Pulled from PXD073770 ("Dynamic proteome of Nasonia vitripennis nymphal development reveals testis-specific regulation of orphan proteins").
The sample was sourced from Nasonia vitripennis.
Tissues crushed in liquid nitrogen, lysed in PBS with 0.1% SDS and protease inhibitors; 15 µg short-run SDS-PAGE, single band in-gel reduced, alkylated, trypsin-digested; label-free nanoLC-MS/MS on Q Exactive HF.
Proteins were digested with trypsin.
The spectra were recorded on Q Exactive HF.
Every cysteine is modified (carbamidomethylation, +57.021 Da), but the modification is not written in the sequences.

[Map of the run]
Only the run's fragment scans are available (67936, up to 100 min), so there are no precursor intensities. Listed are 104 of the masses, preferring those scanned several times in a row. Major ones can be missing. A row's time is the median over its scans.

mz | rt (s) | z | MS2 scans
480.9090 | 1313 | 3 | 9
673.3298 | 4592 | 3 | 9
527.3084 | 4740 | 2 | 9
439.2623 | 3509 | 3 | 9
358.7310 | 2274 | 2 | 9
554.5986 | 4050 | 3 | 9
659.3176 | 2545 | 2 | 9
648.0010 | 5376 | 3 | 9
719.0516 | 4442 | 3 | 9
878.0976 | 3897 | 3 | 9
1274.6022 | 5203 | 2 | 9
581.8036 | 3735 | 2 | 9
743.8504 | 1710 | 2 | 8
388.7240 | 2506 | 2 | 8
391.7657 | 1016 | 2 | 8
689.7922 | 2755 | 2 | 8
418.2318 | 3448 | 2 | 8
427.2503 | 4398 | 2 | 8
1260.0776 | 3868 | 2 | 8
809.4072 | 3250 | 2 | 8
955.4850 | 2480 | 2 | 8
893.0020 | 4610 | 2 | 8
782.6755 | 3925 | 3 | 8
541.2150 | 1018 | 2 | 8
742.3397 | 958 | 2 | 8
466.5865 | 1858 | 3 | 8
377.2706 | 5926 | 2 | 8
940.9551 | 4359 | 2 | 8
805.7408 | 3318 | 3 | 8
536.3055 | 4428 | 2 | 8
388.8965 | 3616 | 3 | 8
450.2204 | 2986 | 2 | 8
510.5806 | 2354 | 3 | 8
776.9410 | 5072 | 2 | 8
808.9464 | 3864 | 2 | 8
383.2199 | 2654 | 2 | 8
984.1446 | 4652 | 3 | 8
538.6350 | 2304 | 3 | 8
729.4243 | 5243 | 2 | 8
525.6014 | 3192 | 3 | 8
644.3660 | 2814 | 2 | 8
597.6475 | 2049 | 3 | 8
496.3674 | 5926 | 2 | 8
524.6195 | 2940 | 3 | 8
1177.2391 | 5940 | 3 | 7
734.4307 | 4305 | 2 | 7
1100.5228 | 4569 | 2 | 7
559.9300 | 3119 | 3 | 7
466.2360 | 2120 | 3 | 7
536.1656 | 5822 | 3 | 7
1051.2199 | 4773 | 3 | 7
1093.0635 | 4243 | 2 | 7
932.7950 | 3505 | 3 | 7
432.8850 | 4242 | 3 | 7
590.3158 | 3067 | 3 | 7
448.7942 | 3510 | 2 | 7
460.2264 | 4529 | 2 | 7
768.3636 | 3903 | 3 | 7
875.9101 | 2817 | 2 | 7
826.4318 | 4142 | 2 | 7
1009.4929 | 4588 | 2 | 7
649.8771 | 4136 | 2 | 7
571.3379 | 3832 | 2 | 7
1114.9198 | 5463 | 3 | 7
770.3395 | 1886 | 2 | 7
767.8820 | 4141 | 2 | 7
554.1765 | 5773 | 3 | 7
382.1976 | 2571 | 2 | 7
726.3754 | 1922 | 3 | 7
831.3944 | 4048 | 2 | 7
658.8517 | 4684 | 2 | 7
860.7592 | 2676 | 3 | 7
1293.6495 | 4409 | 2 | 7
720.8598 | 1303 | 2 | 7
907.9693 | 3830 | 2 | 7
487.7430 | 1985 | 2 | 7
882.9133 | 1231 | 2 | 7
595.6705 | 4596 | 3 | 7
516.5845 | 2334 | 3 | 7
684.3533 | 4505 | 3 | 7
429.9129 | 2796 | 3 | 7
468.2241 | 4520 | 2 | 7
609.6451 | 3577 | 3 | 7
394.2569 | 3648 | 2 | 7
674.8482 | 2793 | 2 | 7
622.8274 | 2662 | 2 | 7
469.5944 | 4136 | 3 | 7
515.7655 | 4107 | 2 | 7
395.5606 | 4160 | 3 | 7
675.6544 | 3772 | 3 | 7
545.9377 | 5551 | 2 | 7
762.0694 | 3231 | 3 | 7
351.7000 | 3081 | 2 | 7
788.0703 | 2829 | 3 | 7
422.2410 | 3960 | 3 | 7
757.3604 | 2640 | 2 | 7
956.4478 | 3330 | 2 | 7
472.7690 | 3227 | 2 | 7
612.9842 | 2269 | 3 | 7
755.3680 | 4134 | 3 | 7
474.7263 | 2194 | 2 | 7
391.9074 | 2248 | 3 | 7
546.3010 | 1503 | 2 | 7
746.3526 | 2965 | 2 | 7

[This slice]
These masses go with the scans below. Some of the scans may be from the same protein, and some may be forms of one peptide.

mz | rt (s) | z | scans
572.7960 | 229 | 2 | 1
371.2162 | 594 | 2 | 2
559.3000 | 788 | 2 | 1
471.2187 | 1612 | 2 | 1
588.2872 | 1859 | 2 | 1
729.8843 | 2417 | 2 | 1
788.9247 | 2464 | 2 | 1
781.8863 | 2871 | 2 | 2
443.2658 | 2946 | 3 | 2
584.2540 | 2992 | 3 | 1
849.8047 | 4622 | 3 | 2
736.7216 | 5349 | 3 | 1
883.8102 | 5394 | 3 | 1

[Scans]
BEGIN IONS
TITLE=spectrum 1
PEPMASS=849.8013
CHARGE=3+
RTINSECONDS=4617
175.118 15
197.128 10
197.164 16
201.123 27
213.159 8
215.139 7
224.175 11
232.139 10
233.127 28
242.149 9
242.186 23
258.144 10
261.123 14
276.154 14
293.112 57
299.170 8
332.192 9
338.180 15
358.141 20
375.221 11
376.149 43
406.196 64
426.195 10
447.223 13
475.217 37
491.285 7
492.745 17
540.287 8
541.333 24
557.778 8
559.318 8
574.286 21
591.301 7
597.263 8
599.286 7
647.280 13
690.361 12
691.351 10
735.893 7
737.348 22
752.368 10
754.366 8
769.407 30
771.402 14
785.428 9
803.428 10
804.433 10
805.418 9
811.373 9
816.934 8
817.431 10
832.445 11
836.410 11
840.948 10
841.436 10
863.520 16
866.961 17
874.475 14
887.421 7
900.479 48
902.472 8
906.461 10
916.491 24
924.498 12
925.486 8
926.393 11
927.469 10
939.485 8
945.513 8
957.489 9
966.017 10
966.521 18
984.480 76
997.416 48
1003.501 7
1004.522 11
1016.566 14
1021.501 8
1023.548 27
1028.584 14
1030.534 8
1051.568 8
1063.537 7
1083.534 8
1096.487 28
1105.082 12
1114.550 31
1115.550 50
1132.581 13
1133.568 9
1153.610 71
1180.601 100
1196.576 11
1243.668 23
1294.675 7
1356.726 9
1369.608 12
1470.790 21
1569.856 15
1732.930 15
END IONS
Ion assignments:
276.154: y2 +EK
375.221: y3 +V
803.428: y6 +EWL
900.479: y7 +P
1028.584: y8 +K
1243.668: y10 +SQ
1356.726: y11 +L
1470.790: y12 +N
735.893: y12^2
1569.856: y13 +V
785.428: y13^2
1732.930: y14 +Y
866.961: y14^2
916.491: y15^2 +V
966.017: y16^2 +V
1023.548: y17^2 +D
1105.082: y18^2 +Y
1153.610: y19^2 +P
769.407: y19^3
242.186: b2 +KI
1030.534: b17^2
258.144: y2-H2O
224.175: b2-H2O
376.149: int. PYD
475.217: int. PYDV
574.286: int. PYDVV
737.348: int. PYDVVY
804.433: y6 iso1
966.521: y16^2 iso1
Potential peptides:
#1 KIPYDVVYVNLSQKPEWLVEK [0.99]
Likely co-fragmented peptide: KIQTIENELDQTQEALMQVNAK (3+, m/z 848.77): y3 332.192, y5 559.318, y6 690.361, y8 874.475

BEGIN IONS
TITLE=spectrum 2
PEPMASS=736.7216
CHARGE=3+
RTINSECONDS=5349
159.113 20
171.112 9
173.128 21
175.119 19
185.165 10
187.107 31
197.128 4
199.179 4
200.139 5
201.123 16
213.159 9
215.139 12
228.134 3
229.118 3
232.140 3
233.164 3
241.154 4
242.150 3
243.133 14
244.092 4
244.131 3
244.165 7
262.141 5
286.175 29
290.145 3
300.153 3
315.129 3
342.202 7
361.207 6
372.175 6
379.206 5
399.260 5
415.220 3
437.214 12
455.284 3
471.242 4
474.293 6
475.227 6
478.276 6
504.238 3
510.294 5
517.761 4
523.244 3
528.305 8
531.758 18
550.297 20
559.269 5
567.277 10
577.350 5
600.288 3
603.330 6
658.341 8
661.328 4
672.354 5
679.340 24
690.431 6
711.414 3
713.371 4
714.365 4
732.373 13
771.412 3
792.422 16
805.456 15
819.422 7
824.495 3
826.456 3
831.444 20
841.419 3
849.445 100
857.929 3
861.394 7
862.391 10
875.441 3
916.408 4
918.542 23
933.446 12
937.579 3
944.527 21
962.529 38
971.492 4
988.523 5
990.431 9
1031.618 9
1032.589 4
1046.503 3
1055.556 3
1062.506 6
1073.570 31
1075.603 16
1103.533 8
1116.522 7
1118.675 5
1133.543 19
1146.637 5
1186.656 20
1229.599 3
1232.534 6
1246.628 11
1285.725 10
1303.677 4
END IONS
Ion assignments:
175.119: y1 +R
290.145: y2 +D
437.214: y3 +F
550.297: y4 +I
679.340: y5 +E
792.422: y6 +L
849.445: y7 +G
962.529: y8 +L
1075.603: y9 +L
201.123: b2 +TV
559.269: b5 +DKD
672.354: b6 +L
819.422: b7 +F
1062.506: b9 +NE
531.758: b9^2
1133.543: b10 +A
567.277: b10^2
1246.628: b11 +L
661.328: y5-H2O
523.244: b9-NH3^2
1116.522: b10-NH3
1229.599: b11-NH3
173.128: a2
171.112: int. LG
215.139: int. LE-CO
229.118: int. DL
243.133: int. LE
244.092: int. NE
244.131: int. DK
300.153: int. GLE
315.129: int. NEA
Potential peptides:
#1 TVDKDLFNEALLGLEIFDR [0.99]

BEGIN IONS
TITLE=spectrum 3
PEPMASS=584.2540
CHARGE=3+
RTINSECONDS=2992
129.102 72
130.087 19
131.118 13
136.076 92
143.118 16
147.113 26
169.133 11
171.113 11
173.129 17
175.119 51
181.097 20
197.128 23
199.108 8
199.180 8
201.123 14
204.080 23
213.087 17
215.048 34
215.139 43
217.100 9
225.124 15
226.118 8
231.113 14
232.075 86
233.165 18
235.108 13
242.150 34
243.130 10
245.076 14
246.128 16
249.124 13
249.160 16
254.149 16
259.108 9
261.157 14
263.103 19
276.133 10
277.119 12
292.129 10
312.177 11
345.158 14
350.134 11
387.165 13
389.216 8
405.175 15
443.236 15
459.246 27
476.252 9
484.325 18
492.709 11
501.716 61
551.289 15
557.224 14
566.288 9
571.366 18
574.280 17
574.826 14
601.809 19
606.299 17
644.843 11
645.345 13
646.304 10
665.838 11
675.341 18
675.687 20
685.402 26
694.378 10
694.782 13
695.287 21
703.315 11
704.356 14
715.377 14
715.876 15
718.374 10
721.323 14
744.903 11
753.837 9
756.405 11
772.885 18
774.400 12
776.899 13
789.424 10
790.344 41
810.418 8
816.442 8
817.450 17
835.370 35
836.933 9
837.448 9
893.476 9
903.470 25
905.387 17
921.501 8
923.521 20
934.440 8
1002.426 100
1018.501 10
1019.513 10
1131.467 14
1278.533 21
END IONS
Ion assignments:
175.119: y1 +R
312.177: y2 +H
459.246: y3 +F
703.315: y5 +ED
790.344: y6 +S
1002.426: y8 +PD
501.716: y8^2
1131.467: y9 +E
1278.533: y10 +F
232.075: b2 +AC
345.158: b3 +I
387.165: y6-NH3^2
492.709: y8-H2O^2
695.287: y11-NH3^2
204.080: a2
389.216: int. IQF
405.175: int. QFE
Potential peptides:
#1 ACIQFEPDSEDFHR [0.99]
Likely co-fragmented peptide: IFAKDELVNDYNGPR (3+, m/z 584.30): b2 261.157, y4 443.236, y5 606.299, b6 704.356, y6 721.323, b7 817.450, y7 835.370, y8 934.440

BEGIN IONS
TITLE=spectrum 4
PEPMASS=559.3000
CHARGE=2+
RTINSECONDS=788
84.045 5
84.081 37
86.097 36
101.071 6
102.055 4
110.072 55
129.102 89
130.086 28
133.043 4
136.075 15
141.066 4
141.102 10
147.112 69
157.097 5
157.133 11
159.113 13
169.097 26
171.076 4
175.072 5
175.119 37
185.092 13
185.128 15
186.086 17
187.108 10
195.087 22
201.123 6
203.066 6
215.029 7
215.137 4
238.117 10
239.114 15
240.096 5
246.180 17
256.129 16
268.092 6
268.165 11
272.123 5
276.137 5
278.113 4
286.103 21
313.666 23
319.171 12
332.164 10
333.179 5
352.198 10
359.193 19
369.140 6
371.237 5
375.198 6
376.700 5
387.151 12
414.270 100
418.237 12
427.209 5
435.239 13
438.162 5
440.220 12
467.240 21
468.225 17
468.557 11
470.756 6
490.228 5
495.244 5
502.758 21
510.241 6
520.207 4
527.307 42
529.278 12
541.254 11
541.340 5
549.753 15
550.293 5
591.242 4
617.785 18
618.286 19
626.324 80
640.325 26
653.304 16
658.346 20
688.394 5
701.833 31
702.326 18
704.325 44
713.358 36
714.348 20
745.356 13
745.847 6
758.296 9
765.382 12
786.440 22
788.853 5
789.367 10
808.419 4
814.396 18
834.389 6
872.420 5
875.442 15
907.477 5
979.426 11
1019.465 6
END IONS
Ion assignments:
147.112: y1 +K
246.180: y2 +V
414.270: y4 +PA
658.346: y6 +ED
786.440: y7 +K
467.240: y8^2 +M(ox)
502.758: y9^2 +A
185.128: b2 +LA
332.164: b3 +M(ox)
704.325: b6 +KED
872.420: b8 +PA
129.102: y1-H2O
130.086: y1-NH3
640.325: y6-H2O
435.239: y8-CH4SO^2
470.756: y9-CH4SO^2
268.165: b3-CH4SO
808.419: b8-CH4SO
157.133: a2
550.293: prec-H2O^2
520.207: int. M(ox)KED
84.045: E-H2O immonium
84.081: K-NH3 immonium
86.097: L/I immonium
102.055: E immonium
Potential peptides:
#1 LAM(ox)KEDPAVK [0.99]

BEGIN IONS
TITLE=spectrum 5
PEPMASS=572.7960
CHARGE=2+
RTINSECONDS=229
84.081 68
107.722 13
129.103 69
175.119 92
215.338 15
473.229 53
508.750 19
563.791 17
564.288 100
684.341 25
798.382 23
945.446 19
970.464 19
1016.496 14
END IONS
Ion assignments:
175.119: y1 +R
684.341: y5
798.382: y6 +N
945.446: y7 +F
473.229: y7^2
1016.496: y8 +A
508.750: y8^2
970.464: b8
563.791: prec-H2O^2
564.288: prec-NH3^2
84.081: K-NH3 immonium
Potential peptides:
#1 KAFNHEKDR [0.99]

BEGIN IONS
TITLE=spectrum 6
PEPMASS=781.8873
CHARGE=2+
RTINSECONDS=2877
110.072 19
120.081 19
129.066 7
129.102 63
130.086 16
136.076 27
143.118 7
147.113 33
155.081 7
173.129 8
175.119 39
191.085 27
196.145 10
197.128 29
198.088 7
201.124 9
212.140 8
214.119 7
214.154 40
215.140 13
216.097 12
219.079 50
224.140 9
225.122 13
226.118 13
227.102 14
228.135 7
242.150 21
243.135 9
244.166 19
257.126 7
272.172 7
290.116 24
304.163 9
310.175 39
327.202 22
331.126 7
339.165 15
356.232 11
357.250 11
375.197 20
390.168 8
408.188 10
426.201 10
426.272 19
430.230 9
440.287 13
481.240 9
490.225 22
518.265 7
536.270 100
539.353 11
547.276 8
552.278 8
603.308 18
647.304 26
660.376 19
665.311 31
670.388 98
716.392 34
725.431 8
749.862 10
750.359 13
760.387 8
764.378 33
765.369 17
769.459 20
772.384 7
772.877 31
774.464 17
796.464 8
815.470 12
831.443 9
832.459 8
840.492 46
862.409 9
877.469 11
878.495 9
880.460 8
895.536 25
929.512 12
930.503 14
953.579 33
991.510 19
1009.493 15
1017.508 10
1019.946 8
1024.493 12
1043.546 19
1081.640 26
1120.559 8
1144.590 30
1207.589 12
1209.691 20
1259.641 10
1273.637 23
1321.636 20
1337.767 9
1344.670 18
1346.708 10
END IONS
Ion assignments:
147.113: y1 +K
310.175: y2 +Y
536.270: y4 +PE
665.311: y5 +E
764.378: y6 +V
877.469: y7 +L
991.510: y8 +N
1120.559: y9 +E
1207.589: y10 +S
1321.636: y11 +N
242.150: b2 +QL
129.102: y1-H2O
130.086: y1-NH3
518.265: y4-H2O
647.304: y5-H2O
430.230: y7-H2O^2
224.140: b2-H2O
225.122: b2-NH3
339.165: b3-NH3
426.201: b4-NH3
880.460: b8-H2O
1009.493: b9-H2O
214.154: a2
772.877: prec-H2O^2
327.202: int. NLV
331.126: int. NSE
390.168: int. PEY
136.076: Y immonium
Potential peptides:
#1 QLNSENLVEPEYK [0.99]

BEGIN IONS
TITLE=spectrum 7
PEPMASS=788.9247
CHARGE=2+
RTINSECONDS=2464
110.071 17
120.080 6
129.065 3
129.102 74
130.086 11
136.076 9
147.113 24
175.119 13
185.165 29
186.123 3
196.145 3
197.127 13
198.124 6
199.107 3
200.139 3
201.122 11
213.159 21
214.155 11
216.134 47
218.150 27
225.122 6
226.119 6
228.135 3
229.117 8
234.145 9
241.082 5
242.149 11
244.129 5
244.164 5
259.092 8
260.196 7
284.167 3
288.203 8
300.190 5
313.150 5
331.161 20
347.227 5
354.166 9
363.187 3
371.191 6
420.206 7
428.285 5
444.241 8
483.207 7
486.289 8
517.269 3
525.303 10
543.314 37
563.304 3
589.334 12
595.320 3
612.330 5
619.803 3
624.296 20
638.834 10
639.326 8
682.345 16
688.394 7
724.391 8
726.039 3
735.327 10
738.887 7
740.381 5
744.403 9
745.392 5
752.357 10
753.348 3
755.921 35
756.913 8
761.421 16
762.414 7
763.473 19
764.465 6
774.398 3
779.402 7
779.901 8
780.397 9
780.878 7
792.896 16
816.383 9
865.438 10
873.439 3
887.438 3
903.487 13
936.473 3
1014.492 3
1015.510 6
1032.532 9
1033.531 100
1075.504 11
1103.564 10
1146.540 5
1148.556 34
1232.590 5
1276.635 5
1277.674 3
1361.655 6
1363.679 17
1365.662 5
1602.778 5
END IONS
Ion assignments:
147.113: y1 +K
218.150: y2 +A
420.206: y4 +SD
624.296: y6 +GF
752.357: y7 +Q
865.438: y8 +L
936.473: y9 +A
1033.531: y10 +P
517.269: y10^2
1148.556: y11 +D
1276.635: y12 +K
638.834: y12^2
1363.679: y13 +S
682.345: y13^2
738.887: y14^2 +L
213.159: b2 +VL
300.190: b3 +S
428.285: b4 +K
543.314: b5 +D
129.102: y1-H2O
130.086: y1-NH3
200.139: y2-H2O
201.122: y2-NH3
735.327: y7-NH3
1015.510: y10-H2O
525.303: b5-H2O
185.165: a2
779.901: prec-NH3^2
198.124: int. SK-H2O
214.155: int. LQ-CO
216.134: int. SK
242.149: int. LQ
244.129: int. KD
313.150: int. SKD-H2O
331.161: int. SKD
444.241: int. LSKD
120.080: F immonium
780.397: prec-NH3^2 iso1
Potential peptides:
#1 VLSKDPALQGFSDAK selected as M+1 [0.99]

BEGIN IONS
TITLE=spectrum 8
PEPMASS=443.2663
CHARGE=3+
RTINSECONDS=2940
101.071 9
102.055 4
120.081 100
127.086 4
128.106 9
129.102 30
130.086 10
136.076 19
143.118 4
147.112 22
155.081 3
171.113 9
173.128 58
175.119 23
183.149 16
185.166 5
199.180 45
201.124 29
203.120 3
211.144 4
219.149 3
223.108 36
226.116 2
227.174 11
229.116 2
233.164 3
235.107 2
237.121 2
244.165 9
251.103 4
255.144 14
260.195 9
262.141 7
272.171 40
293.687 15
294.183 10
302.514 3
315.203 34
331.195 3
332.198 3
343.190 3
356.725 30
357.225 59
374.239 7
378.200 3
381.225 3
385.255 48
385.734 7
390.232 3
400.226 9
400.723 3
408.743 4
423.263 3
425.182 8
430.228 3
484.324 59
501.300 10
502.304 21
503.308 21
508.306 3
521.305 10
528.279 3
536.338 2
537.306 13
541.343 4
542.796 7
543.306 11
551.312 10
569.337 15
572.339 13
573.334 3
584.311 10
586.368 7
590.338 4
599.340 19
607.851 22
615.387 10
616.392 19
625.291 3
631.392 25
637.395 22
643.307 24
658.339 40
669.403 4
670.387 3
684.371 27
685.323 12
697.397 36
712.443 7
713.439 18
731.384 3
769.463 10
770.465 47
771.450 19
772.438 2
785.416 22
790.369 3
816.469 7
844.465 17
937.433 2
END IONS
Ion assignments:
175.119: y1 +R
272.171: y2 +P
385.255: y3 +I
484.324: y4 +V
631.392: y5 +F
551.312: y9^2
607.851: y10^2 +L
227.174: b2 +IL
569.337: b5 +RGE
697.397: b6 +Q
844.465: b7 +F
255.144: y2-NH3
542.796: y9-NH3^2
599.340: y10-NH3^2
199.180: a2
541.343: a5
669.403: a6
816.469: a7
101.071: Q immonium
102.055: E immonium
120.081: F immonium
Potential peptides:
#1 ILRGEQFVIPR [0.99]
Likely co-fragmented peptide: ERLEDFFKDK (3+, m/z 442.89): y1 147.112, y2 262.141, y3 390.232, b4 528.279, y4 537.306, b5 643.307, y5 684.371, b6 790.369, b7 937.433

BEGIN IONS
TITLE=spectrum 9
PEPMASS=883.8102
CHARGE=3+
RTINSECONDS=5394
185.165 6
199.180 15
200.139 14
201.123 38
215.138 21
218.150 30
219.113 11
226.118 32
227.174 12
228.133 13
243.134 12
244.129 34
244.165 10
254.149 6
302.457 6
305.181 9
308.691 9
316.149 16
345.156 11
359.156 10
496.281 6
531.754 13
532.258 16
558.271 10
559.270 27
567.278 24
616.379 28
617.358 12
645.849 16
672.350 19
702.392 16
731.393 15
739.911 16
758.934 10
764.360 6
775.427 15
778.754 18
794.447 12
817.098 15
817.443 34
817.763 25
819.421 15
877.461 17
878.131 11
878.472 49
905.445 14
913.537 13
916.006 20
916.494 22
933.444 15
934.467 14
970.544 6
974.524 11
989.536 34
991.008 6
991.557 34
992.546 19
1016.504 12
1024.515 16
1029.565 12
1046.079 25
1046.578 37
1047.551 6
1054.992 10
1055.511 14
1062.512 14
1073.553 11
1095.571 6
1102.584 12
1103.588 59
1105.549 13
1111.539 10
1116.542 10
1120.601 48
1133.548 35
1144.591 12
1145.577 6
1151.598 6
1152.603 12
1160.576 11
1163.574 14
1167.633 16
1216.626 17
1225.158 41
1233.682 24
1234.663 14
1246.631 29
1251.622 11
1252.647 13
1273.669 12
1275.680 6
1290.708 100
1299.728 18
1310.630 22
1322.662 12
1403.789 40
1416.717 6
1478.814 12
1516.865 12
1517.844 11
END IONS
Relative to scan 2, this peptide measures about 441.27 Da heavier. The peaks in common include that scan's b5, b6, b7, b9, b9^2, b10, b10^2 and b11. Shifted by that mass: that scan's y1 to 616.379 (y5 here), y3 to 878.472 (y7 here), y4 to 991.557 (y8 here), y5 to 1120.601 (y9 here), y6 to 1233.682 (y10 here).
Ion assignments:
218.150: y2 +AK
616.379: y5 +REL
308.691: y5^2
731.393: y6 +D
878.472: y7 +F
991.557: y8 +I
496.281: y8^2
1120.601: y9 +E
1233.682: y10 +L
1290.708: y11 +G
645.849: y11^2
1403.789: y12 +L
702.392: y12^2
1516.865: y13 +L
758.934: y13^2
794.447: y14^2 +A
916.006: y16^2 +NE
989.536: y17^2 +F
1046.079: y18^2 +L
1103.588: y19^2 +D
1167.633: y20^2 +K
1225.158: y21^2 +D
817.098: y21^3
201.123: b2 +TV
316.149: b3 +D
559.270: b5 +KD
672.350: b6 +L
819.421: b7 +F
1062.512: b9 +NE
531.754: b9^2
1133.548: b10 +A
567.278: b10^2
1246.631: b11 +L
1416.717: b13 +LG
1095.571: b19^2
1216.626: b21^2 +EL
200.139: y2-H2O
974.524: y8-NH3
1102.584: y9-H2O
1273.669: y11-NH3
558.271: b10-H2O^2
877.461: b16-H2O^2
1151.598: b20-NH3^2
1105.549: a10
878.131: prec-NH3^3
199.180: int. LL-CO
215.138: int. LE-CO
227.174: int. LL
243.134: int. LE
244.129: int. DK
359.156: int. DKD
532.258: b9^2 iso1
1046.578: y18^2 iso1
Potential peptides:
#1 TVDKDLFNEALLGLEIFDRELAK [0.99]

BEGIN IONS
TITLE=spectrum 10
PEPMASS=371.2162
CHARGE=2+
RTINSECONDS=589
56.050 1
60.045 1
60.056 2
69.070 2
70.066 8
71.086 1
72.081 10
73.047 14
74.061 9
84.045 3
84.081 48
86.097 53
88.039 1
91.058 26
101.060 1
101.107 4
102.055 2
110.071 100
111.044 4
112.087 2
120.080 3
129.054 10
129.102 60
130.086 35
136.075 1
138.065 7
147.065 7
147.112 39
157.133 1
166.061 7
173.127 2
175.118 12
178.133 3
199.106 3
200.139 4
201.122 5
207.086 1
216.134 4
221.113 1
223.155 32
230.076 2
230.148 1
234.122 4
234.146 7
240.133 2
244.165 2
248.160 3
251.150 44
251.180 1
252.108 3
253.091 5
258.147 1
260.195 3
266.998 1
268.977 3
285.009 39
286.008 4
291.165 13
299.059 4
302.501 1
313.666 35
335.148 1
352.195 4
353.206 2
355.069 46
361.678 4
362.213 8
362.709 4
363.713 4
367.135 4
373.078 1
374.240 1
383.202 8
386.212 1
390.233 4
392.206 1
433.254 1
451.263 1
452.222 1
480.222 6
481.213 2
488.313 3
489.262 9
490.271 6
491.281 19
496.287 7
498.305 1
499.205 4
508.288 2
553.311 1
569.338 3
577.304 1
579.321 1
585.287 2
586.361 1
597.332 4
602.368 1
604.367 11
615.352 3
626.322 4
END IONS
Ion assignments:
147.112: y1 +K
234.146: y2 +S
291.165: y3 +G
390.233: y4 +V
491.281: y5 +T
604.367: y6 +L
251.150: b2 +HL
352.195: b3 +T
451.263: b4 +V
508.288: b5 +G
129.102: y1-H2O
130.086: y1-NH3
216.134: y2-H2O
586.361: y6-H2O
433.254: b4-H2O
490.271: b5-H2O
577.304: b6-H2O
223.155: a2
362.213: prec-H2O^2
362.709: prec-NH3^2
173.127: int. TV-CO
201.122: int. TV
60.045: S immonium
72.081: V immonium
74.061: T immonium
84.081: K-NH3 immonium
86.097: L/I immonium
101.107: K immonium
110.071: H immonium
Potential peptides:
#1 HLTVGSK [0.99]

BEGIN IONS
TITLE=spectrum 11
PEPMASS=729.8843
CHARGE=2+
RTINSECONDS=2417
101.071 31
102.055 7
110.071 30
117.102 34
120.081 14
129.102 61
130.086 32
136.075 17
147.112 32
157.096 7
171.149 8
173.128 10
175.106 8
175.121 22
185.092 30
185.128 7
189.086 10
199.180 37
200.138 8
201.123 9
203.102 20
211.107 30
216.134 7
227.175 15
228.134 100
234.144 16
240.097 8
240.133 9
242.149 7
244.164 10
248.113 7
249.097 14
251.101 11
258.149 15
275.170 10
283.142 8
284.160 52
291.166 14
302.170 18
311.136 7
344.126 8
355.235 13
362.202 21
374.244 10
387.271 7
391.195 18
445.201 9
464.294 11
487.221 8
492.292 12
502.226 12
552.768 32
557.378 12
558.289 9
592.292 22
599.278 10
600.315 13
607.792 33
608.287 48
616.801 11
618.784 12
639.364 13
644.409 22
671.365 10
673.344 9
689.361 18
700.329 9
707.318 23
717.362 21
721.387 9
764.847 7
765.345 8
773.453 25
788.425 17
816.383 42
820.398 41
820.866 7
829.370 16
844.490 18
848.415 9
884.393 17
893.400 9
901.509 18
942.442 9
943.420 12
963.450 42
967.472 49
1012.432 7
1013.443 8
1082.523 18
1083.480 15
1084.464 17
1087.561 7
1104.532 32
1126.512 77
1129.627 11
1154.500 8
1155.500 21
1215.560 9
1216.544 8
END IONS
Ion assignments:
147.112: y1 +K
234.144: y2 +S
291.166: y3 +G
362.202: y4 +A
592.292: y6 +TE
707.318: y7 +D
820.398: y8 +I
967.472: y9 +F
1104.532: y10 +H
552.768: y10^2
616.801: y11^2 +Q
673.344: y12^2 +I
227.175: b2 +LI
355.235: b3 +Q
492.292: b4 +H
639.364: b5 +F
129.102: y1-H2O
130.086: y1-NH3
216.134: y2-H2O
1215.560: y11-NH3
607.792: y11-H2O^2
608.287: y11-NH3^2
199.180: a2
464.294: a4
101.071: Q immonium
102.055: E immonium
110.071: H immonium
120.081: F immonium
Potential peptides:
#1 LIQHFIDTEAGSK [0.99]

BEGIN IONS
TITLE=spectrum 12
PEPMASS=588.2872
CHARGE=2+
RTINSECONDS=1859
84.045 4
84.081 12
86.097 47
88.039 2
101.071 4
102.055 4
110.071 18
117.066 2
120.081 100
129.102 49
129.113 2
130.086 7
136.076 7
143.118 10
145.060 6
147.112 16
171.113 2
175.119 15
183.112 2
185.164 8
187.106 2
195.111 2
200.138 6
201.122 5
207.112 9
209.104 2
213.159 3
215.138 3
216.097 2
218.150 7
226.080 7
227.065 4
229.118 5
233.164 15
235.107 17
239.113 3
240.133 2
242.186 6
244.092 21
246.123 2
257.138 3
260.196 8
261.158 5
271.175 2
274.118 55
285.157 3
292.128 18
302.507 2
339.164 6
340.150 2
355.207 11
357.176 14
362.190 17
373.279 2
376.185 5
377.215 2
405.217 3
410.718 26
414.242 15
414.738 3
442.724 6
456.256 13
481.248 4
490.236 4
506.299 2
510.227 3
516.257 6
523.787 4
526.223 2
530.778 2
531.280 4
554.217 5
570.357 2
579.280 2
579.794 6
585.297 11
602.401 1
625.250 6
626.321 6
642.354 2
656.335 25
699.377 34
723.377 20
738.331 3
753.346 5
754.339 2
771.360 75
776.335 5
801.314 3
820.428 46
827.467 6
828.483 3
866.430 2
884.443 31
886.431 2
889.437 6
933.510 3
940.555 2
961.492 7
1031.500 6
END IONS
Ion assignments:
147.112: y1 +K
218.150: y2 +A
355.207: y3 +H
456.256: y4 +T
585.297: y5 +E
656.335: y6 +A
771.360: y7 +D
884.443: y8 +L
442.724: y8^2
1031.500: y9 +F
516.257: y9^2
145.060: b2 +GS
292.128: b3 +F
405.217: b4 +L
129.102: y1-H2O
130.086: y1-NH3
200.138: y2-H2O
201.122: y2-NH3
753.346: y7-H2O
754.339: y7-NH3
866.430: y8-H2O
274.118: b3-H2O
117.066: a2
377.215: a4
579.280: prec-H2O^2
207.112: int. SF-CO
209.104: int. HA
229.118: int. LD
233.164: int. FL-CO
235.107: int. SF
239.113: int. TH
261.158: int. FL
376.185: int. FLD
84.045: E-H2O immonium
84.081: K-NH3 immonium
86.097: L/I immonium
88.039: D immonium
102.055: E immonium
110.071: H immonium
120.081: F immonium
Potential peptides:
#1 GSFLDAETHAK [0.99]
Likely co-fragmented peptide: QDLPPPDAAPR (2+, m/z 588.80): y1 175.119, b2 244.092, b3 357.176, y4 414.242, y6 626.321, y7 723.377, y8 820.428, y9 933.510

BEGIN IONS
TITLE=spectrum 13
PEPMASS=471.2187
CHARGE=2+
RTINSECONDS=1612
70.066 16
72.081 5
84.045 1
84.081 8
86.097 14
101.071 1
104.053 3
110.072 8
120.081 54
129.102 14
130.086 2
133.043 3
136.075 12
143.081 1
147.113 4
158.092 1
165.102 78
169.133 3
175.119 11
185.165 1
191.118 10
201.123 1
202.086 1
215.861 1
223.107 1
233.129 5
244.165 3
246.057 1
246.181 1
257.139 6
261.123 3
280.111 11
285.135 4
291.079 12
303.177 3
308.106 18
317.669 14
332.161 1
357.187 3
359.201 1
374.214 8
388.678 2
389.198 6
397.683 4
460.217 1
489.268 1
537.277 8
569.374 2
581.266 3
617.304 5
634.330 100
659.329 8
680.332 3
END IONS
Ion assignments:
175.119: y1 +R
303.177: y2 +Q
374.214: y3 +A
537.277: y4 +Y
634.330: y5 +P
317.669: y5^2
397.683: y6^2 +C
308.106: b2 +FC
158.092: y1-NH3
357.187: y3-NH3
617.304: y5-NH3
280.111: a2
233.129: int. PY-CO
261.123: int. PY
332.161: int. PYA
460.217: int. PYAQ
70.066: P immonium
84.045: Q-NH3 immonium
101.071: Q immonium
120.081: F immonium
133.043: C(cam) immonium
136.075: Y immonium
Potential peptides:
#1 FCPYAQR [0.99]

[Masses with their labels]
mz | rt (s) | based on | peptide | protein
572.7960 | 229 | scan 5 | KAFNHEKDR | 28S ribosomal protein S22, mitochondrial (A0A7M7R175)
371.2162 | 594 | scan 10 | HLTVGSK | Uncharacterized protein (A0A7M7HIQ2)
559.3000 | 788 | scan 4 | LAM(ox)KEDPAVK | Uncharacterized protein (A0A7M7HIQ2)
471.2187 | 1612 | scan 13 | FCPYAQR | Uncharacterized protein (A0A7M7HIQ2)
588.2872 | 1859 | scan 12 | GSFLDAETHAK | Uncharacterized protein (A0A7M7HIQ2)
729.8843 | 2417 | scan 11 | LIQHFIDTEAGSK | 28S ribosomal protein S22, mitochondrial (A0A7M7R175)
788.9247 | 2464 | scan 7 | VLSKDPALQGFSDAK selected as M+1 | 28S ribosomal protein S22, mitochondrial (A0A7M7R175)
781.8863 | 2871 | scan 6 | QLNSENLVEPEYK | 28S ribosomal protein S22, mitochondrial (A0A7M7R175)
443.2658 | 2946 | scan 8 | ILRGEQFVIPR | Uncharacterized protein (A0A7M7HIQ2)
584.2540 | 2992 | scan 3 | ACIQFEPDSEDFHR | 28S ribosomal protein S22, mitochondrial (A0A7M7R175)
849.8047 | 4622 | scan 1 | KIPYDVVYVNLSQKPEWLVEK | Uncharacterized protein (A0A7M7HIQ2)
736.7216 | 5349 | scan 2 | TVDKDLFNEALLGLEIFDR | Uncharacterized protein (A0A7M7HIQ2)
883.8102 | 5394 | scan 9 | TVDKDLFNEALLGLEIFDRELAK | Uncharacterized protein (A0A7M7HIQ2)

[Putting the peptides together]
- Scans 1, 2, 4, 8, 9, 10, 12 and 13: 8 peptides of Uncharacterized protein (A0A7M7HIQ2). These scans cover residues 6-12, 28-34, 43-63, 132-154, 184-194 and 205-225 of its 241 residues.
- Scans 3, 5, 6, 7 and 11: 5 peptides of 28S ribosomal protein S22, mitochondrial (A0A7M7R175). These scans cover residues 64-76, 113-127, 155-163, 203-216 and 294-306 of its 346 residues.